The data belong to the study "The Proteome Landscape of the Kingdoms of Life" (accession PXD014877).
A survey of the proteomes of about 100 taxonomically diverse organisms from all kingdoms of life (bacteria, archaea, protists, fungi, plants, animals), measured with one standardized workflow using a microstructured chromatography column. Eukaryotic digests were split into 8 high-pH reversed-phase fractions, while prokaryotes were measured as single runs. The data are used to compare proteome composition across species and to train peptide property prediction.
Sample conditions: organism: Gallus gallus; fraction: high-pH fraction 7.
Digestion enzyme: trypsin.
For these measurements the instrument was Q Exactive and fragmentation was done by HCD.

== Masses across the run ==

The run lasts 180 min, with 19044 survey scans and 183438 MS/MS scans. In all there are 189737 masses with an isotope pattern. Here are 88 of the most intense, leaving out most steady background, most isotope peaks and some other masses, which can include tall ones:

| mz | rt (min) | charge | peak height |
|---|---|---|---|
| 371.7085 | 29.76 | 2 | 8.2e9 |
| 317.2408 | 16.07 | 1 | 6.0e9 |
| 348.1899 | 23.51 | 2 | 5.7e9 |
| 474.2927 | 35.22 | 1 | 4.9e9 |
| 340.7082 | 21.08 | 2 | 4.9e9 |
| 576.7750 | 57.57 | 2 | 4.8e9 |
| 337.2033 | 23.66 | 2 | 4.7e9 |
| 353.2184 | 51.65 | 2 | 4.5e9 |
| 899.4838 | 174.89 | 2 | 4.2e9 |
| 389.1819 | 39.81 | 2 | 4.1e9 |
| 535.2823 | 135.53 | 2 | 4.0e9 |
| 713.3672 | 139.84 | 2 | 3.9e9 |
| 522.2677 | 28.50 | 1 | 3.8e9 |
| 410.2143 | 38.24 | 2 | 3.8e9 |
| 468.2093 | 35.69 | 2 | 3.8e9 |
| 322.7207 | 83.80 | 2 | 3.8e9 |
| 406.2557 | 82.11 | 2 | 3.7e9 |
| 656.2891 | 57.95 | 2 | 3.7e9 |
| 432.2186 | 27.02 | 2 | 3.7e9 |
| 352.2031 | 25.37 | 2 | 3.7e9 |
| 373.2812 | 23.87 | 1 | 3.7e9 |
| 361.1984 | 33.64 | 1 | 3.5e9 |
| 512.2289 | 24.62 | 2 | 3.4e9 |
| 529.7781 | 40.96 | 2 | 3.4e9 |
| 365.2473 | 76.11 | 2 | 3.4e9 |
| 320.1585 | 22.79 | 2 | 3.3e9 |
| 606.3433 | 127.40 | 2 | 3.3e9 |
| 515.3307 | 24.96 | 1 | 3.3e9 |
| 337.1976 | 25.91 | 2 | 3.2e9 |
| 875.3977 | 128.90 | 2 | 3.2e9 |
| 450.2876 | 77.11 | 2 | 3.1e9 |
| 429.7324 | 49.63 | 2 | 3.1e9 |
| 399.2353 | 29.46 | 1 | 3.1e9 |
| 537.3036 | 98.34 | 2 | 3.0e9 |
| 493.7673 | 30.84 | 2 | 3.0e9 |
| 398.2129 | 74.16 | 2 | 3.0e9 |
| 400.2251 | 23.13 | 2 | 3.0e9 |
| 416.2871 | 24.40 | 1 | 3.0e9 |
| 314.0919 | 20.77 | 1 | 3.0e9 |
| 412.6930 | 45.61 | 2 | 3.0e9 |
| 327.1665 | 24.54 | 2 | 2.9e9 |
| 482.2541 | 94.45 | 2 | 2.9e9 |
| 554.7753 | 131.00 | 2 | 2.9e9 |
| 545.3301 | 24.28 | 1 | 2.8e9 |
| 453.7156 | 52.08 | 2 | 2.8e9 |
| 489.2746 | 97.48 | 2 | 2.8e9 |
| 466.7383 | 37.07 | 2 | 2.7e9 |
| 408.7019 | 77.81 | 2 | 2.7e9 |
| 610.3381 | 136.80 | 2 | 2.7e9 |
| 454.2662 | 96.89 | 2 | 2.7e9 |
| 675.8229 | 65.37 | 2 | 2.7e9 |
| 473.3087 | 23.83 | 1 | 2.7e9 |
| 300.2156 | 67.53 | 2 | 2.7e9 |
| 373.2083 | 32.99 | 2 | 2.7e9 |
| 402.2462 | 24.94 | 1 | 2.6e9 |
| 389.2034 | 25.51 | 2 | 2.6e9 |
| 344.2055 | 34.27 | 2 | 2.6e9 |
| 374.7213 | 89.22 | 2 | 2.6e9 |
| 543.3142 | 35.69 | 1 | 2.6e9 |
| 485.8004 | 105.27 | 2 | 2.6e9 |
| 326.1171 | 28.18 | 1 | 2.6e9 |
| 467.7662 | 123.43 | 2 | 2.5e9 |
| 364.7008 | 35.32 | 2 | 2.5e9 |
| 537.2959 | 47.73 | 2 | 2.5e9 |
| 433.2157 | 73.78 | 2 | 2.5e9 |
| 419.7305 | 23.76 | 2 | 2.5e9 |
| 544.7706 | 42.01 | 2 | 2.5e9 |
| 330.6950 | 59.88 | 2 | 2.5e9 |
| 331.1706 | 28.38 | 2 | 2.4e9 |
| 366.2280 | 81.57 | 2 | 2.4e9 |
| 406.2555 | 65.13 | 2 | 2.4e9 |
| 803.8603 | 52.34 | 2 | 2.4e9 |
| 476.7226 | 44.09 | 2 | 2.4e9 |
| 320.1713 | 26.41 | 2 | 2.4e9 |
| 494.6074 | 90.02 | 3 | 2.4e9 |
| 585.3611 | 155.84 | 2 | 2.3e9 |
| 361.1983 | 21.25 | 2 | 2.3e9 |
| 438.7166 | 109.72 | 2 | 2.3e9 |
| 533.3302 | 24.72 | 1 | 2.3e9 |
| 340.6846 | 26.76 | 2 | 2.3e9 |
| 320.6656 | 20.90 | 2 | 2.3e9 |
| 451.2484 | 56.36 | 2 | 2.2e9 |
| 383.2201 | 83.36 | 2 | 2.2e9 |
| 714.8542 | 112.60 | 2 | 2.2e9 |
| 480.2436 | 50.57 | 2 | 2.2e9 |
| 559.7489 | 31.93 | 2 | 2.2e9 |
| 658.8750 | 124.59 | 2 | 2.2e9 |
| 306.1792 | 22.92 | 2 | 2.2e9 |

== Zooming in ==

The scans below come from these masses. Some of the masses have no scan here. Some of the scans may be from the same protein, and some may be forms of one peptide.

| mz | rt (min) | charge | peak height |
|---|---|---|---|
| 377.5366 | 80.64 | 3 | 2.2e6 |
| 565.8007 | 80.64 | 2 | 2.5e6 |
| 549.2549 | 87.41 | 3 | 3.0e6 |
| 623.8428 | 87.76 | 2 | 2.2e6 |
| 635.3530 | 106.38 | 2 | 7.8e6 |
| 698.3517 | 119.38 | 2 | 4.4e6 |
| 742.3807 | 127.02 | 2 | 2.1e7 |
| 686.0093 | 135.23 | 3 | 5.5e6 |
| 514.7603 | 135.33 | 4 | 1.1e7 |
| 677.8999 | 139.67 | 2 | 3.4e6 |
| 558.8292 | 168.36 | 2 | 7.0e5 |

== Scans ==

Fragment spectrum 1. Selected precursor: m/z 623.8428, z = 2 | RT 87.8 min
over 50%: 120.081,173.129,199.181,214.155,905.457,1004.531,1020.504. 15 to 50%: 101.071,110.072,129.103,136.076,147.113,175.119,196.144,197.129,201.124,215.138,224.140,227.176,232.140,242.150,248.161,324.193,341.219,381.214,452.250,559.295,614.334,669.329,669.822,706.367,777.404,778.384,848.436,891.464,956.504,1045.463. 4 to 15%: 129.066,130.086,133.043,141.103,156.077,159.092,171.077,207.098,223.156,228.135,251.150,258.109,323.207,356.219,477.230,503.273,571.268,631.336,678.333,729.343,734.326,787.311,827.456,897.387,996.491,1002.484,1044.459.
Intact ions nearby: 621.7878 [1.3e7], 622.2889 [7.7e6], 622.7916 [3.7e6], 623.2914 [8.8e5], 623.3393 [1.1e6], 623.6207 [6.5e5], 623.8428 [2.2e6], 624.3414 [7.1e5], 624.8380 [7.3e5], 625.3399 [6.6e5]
Best candidate: IIEIM[Oxidation]QDIQK, probability 90%
Source protein: RNA helicase (IFIH1, A0A1D5P5I0)
Matched peaks: {"147.113": "y1", "503.273": "y4", "631.336": "y5", "778.384": "y6", "891.464": "y7", "1020.504": "y8", "227.176": "b2", "356.219": "b3", "129.103": "y1-H2O", "130.086": "y1-NH3", "956.504": "y8-CH4SO", "1002.484": "y8-H2O", "199.181": "a2", "101.071": "Imm-Q"}

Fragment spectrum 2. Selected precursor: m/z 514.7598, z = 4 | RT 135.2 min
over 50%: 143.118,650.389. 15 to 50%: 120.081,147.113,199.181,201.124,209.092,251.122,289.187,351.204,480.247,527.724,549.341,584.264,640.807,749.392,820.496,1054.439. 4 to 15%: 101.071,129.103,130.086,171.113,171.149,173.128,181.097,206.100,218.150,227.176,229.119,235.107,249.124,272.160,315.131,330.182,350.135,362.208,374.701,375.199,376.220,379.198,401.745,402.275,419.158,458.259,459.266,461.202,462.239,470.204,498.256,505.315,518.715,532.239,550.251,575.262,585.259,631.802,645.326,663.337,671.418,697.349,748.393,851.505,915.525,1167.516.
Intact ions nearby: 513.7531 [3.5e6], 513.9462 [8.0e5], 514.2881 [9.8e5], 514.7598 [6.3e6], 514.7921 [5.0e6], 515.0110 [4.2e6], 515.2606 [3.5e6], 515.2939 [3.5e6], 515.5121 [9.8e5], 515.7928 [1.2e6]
Best candidate: LSDFSLIIIDEC[Carbamidomethyl]HHTQK, probability 99%
Source protein: RNA helicase (IFIH1, A0A1D5P5I0)
Matched peaks: {"147.113": "y1", "376.220": "y3", "470.204": "y7^2", "1054.439": "y8", "527.724": "y8^2", "1167.516": "y9", "584.264": "y9^2", "640.807": "y10^2", "697.349": "y11^2", "201.124": "b2", "550.251": "b5", "663.337": "b6", "129.103": "y1-H2O", "130.086": "y1-NH3", "461.202": "y7-H2O^2", "518.715": "y8-H2O^2", "575.262": "y9-H2O^2", "631.802": "y10-H2O^2", "532.239": "b5-H2O", "645.326": "b6-H2O", "173.128": "a2", "350.135": "internal SDF", "101.071": "Imm-Q", "120.081": "Imm-F"}

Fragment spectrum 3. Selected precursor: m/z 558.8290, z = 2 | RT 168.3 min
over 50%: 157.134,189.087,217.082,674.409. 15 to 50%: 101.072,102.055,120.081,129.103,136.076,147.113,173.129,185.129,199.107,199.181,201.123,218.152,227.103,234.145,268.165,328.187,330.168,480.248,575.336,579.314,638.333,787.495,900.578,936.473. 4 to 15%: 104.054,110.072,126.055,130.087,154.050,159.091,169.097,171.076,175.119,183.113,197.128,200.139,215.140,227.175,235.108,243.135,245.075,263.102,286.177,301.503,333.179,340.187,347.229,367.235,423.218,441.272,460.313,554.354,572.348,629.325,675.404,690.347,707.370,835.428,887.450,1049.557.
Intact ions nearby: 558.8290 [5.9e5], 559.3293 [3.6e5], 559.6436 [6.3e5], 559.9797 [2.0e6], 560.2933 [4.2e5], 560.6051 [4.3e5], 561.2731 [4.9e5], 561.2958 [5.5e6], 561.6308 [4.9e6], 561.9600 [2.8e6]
Best candidate: SELLVDLLSK, probability 99%
Source protein: URB2 ribosome biogenesis homolog (URB2, A0A8V0Y6N4)
Matched peaks: {"147.113": "y1", "234.145": "y2", "347.229": "y3", "460.313": "y4", "575.336": "y5", "674.409": "y6", "787.495": "y7", "900.578": "y8", "217.082": "b2", "330.168": "b3", "129.103": "y1-H2O", "130.087": "y1-NH3", "189.087": "a2", "328.187": "internal LVD", "441.272": "internal LLVD", "102.055": "Imm-E"}

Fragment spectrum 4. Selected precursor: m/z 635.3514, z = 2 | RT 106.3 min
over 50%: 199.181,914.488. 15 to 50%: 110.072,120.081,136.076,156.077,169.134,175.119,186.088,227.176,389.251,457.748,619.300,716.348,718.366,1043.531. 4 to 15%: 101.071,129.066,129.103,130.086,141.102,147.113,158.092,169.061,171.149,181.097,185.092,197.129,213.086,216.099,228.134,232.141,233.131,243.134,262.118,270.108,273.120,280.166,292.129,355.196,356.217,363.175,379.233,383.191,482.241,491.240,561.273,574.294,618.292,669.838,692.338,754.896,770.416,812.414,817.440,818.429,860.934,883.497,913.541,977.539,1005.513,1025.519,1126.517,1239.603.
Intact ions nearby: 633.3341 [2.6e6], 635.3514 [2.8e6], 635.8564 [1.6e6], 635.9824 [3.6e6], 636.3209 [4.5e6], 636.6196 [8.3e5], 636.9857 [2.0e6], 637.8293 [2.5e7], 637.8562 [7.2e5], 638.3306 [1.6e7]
Best candidate: LLEPVVQQMGR, probability 99%
Source protein: URB2 ribosome biogenesis homolog (URB2, A0A8V0Y6N4)
Matched peaks: {"175.119": "y1", "232.141": "y2", "491.240": "y4", "619.300": "y5", "718.366": "y6", "817.440": "y7", "914.488": "y8", "457.748": "y8^2", "1043.531": "y9", "227.176": "b2", "356.217": "b3", "158.092": "y1-NH3", "1025.519": "y9-H2O", "199.181": "a2", "169.134": "internal PV-CO", "197.129": "internal PV", "228.134": "internal VQ", "243.134": "internal LE", "101.071": "Imm-Q"}

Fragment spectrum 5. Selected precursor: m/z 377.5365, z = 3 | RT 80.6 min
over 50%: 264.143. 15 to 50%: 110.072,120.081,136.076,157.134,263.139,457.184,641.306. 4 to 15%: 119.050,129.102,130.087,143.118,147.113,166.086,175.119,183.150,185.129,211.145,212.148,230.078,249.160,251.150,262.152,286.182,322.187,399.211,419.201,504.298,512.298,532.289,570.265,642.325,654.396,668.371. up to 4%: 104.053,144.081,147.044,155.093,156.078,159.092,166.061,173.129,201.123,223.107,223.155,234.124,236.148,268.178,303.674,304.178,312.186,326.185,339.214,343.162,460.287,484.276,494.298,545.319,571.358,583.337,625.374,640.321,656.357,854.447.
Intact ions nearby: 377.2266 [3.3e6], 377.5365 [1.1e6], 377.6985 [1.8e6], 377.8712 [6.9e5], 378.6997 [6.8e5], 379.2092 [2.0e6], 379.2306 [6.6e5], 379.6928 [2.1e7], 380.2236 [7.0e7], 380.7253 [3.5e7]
Best candidate: YLDNIIHSR, probability 90%
Source protein: URB2 ribosome biogenesis homolog (URB2, A0A8V0Y6N4)
Matched peaks: {"175.119": "y1", "262.152": "y2", "399.211": "y3", "512.298": "y4", "625.374": "y5", "854.447": "y7", "484.276": "y8^2", "249.160": "a2", "343.162": "internal LDN", "110.072": "Imm-H", "136.076": "Imm-Y"}

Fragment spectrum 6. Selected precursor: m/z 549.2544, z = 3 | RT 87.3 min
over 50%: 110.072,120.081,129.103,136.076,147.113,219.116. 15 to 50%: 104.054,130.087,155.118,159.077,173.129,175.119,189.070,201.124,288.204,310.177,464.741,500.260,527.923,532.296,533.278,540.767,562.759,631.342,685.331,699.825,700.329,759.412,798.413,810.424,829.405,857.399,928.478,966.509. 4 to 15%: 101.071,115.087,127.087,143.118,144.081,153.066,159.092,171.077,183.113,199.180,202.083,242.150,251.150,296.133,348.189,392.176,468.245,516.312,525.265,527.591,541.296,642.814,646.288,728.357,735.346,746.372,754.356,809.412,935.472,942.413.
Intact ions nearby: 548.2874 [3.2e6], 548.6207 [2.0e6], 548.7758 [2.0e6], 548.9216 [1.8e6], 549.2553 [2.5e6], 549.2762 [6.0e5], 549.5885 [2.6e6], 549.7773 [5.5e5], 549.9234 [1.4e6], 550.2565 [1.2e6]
Best candidate: M[Oxidation]VDAYNHLNNFYK picked at isotope +1, probability 99%
Source protein: RNA helicase (IFIH1, A0A1D5P5I0)
Matched peaks: {"147.113": "y1", "310.177": "y2", "685.331": "y5", "798.413": "y6", "935.472": "y7", "468.245": "y7^2", "525.265": "y8^2", "699.825": "y11^2", "129.103": "y1-H2O", "130.087": "y1-NH3", "183.113": "b2-CH4SO", "646.288": "b6-CH4SO", "942.413": "b8-H2O", "219.116": "a2", "527.591": "parent-CH4SO^3", "104.054": "Imm-M", "110.072": "Imm-H", "120.081": "Imm-F", "136.076": "Imm-Y", "527.923": "parent-CH4SO^3+i", "700.329": "y11^2+i"}

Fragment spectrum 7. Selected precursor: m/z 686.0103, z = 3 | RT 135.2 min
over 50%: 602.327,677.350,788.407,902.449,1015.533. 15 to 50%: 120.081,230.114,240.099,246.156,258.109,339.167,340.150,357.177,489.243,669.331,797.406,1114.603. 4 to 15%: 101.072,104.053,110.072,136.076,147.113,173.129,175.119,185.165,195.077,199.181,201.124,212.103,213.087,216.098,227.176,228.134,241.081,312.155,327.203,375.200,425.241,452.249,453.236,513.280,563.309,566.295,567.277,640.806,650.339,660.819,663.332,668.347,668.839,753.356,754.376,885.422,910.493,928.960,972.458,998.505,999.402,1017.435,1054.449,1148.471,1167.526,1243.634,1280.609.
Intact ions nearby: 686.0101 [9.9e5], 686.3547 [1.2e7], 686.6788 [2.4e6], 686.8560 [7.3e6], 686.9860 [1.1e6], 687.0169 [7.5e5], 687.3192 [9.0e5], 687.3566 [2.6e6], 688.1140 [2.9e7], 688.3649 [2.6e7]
The same neutral mass as scan 2, at another charge and at about the same time. The peaks in common include that scan's b2, b6, y1, y8, y9 and y10^2.
Best candidate: LSDFSLIIIDEC[Carbamidomethyl]HHTQK, probability 99%
Source protein: RNA helicase (IFIH1, A0A1D5P5I0)
Matched peaks: {"147.113": "y1", "513.280": "y4", "650.339": "y5", "1054.449": "y8", "1167.526": "y9", "1280.609": "y10", "640.806": "y10^2", "797.406": "y13^2", "201.124": "b2", "663.332": "b6", "788.407": "y13-H2O^2", "173.129": "a2", "101.072": "Imm-Q", "110.072": "Imm-H", "120.081": "Imm-F"}
Likely interfering peptide: QEVLNWLNEAR, charge 2, m/z 686.35; its peaks: y1 175.119, y2 246.156, b2 258.109, b3 357.177, y3 375.200, y4 489.243, y5 602.327, y7 902.449, y8 1015.533, y9 1114.603

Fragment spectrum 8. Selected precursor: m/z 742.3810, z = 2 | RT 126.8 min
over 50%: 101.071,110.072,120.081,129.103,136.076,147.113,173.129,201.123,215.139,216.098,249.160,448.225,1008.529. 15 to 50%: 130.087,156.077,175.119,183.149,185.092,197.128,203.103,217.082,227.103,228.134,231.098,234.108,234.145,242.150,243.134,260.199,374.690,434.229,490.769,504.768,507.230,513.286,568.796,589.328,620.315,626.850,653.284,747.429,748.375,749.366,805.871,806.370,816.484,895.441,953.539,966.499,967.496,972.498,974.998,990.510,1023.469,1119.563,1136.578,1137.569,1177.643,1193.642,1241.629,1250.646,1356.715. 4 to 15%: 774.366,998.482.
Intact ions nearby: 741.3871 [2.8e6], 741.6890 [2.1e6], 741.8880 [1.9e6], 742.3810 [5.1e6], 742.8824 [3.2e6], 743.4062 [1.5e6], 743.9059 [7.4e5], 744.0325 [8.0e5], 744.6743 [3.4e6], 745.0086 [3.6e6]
Best candidate: ELPSAGGHLQFLQS, probability 80%
Source protein: URB2 ribosome biogenesis homolog (URB2, A0A8V0Y6N4), if the peptide is right
Matched peaks: {"234.108": "y2", "1241.629": "y12", "243.134": "b2", "990.510": "b10", "1137.569": "b11", "1250.646": "b12", "216.098": "y2-H2O", "217.082": "y2-NH3", "972.498": "b10-H2O", "1119.563": "b11-H2O", "215.139": "a2", "507.230": "internal PSAGGH", "101.071": "Imm-Q", "110.072": "Imm-H", "120.081": "Imm-F"}

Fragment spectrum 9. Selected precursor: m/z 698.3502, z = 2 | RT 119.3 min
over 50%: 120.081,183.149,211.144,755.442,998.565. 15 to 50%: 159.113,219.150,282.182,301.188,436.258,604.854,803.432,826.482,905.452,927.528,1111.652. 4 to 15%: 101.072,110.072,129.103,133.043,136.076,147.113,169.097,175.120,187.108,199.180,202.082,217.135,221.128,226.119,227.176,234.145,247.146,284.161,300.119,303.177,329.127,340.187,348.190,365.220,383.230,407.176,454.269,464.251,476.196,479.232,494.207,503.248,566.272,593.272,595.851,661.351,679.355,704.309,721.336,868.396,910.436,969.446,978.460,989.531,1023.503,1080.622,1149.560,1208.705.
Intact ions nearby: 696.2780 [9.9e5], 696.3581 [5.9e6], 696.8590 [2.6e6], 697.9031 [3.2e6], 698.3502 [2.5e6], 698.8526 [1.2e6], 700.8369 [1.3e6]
Best candidate: VFC[Carbamidomethyl]SVPELYPGK, probability 99%
Source protein: URB2 ribosome biogenesis homolog (URB2, A0A8V0Y6N4)
Matched peaks: {"147.113": "y1", "301.188": "y3", "464.251": "y4", "803.432": "y7", "989.531": "y9", "1149.560": "y10", "247.146": "b2", "407.176": "b3", "494.207": "b4", "593.272": "b5", "129.103": "y1-H2O", "187.108": "y2-NH3", "284.161": "y3-NH3", "476.196": "b4-H2O", "219.150": "a2", "340.187": "internal PEL", "503.248": "internal PELY", "120.081": "Imm-F", "133.043": "Imm-C(cam)", "136.076": "Imm-Y"}

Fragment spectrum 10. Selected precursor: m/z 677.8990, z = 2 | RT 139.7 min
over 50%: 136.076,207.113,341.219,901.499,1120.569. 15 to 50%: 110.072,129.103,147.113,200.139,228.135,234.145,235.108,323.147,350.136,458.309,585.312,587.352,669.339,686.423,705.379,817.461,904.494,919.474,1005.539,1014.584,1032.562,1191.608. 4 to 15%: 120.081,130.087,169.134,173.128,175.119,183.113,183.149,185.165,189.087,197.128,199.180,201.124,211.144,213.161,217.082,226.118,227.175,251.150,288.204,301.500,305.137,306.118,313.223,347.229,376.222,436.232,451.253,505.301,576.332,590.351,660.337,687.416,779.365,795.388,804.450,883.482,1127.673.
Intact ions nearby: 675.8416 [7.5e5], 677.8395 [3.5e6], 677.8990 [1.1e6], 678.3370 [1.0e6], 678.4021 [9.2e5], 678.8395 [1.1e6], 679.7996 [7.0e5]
Best candidate: NLLLPVN[Deamidated]TIQTK, probability 99%
Source protein: URB2 ribosome biogenesis homolog (URB2, A0A8V0Y6N4)
Matched peaks: {"147.113": "y1", "376.222": "y3", "590.351": "y5", "705.379": "y6", "804.450": "y7", "901.499": "y8", "451.253": "y8^2", "1014.584": "y9", "1127.673": "y10", "228.135": "b2", "341.219": "b3", "129.103": "y1-H2O", "130.087": "y1-NH3", "883.482": "y8-H2O", "200.139": "a2", "313.223": "a3"}

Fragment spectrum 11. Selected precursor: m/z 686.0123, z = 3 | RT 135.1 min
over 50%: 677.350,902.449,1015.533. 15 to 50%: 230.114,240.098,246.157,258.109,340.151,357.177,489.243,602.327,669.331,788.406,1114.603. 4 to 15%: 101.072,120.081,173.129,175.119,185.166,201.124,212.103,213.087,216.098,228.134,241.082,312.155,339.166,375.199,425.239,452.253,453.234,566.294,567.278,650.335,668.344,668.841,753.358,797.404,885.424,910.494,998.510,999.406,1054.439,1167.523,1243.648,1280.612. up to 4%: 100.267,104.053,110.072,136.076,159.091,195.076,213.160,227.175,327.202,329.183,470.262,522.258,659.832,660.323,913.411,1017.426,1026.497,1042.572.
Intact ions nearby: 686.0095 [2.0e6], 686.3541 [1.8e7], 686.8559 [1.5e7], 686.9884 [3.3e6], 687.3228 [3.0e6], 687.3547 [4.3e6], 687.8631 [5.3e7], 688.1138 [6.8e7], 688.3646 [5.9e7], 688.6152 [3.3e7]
The same neutral mass as scan 2, at another charge and at about the same time. Shared peaks include that scan's b2, y8 and y9.
Best candidate: LSDFSLIIIDEC[Carbamidomethyl]HHTQK, probability 90%
Source protein: RNA helicase (IFIH1, A0A1D5P5I0)
Matched peaks: {"650.335": "y5", "1054.439": "y8", "1167.523": "y9", "1280.612": "y10", "797.404": "y13^2", "201.124": "b2", "788.406": "y13-H2O^2", "173.129": "a2", "101.072": "Imm-Q", "110.072": "Imm-H", "120.081": "Imm-F"}
Likely interfering peptide: QEVLNWLNEAR, charge 2, m/z 686.35; its peaks: y1 175.119, y2 246.157, b2 258.109, b3 357.177, y3 375.199, b4 470.262, y4 489.243, y5 602.327, y7 902.449, y8 1015.533, y9 1114.603, y10 1243.648

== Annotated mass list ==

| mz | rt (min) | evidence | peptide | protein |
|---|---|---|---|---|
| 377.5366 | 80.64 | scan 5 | YLDNIIHSR | URB2 |
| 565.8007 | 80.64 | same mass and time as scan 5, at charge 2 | YLDNIIHSR | URB2 |
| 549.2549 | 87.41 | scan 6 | M[Oxidation]VDAYNHLNNFYK picked at isotope +1 | IFIH1 |
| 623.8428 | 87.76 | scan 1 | IIEIM[Oxidation]QDIQK | IFIH1 |
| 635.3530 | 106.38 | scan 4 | LLEPVVQQMGR | URB2 |
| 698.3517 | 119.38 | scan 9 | VFC[Carbamidomethyl]SVPELYPGK | URB2 |
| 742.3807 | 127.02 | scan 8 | ELPSAGGHLQFLQS (uncertain) | URB2, if the peptide is right |
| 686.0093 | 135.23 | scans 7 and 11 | LSDFSLIIIDEC[Carbamidomethyl]HHTQK | IFIH1 |
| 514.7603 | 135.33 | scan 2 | LSDFSLIIIDEC[Carbamidomethyl]HHTQK | IFIH1 |
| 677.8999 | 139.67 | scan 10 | NLLLPVN[Deamidated]TIQTK | URB2 |
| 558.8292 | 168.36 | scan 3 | SELLVDLLSK | URB2 |

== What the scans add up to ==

- Scans 1, 2, 6, 7 and 11: 3 peptides of RNA helicase (IFIH1, A0A1D5P5I0). These scans cover residues 527-543, 647-656 and 712-724 of its 1102 residues.
- Scans 3, 4, 5, 9 and 10: 5 peptides of URB2 ribosome biogenesis homolog (URB2, A0A8V0Y6N4). These scans cover residues 73-81, 143-152, 276-287, 1105-1115 and 1203-1214 of its 1608 residues. Scan 8 may belong here too.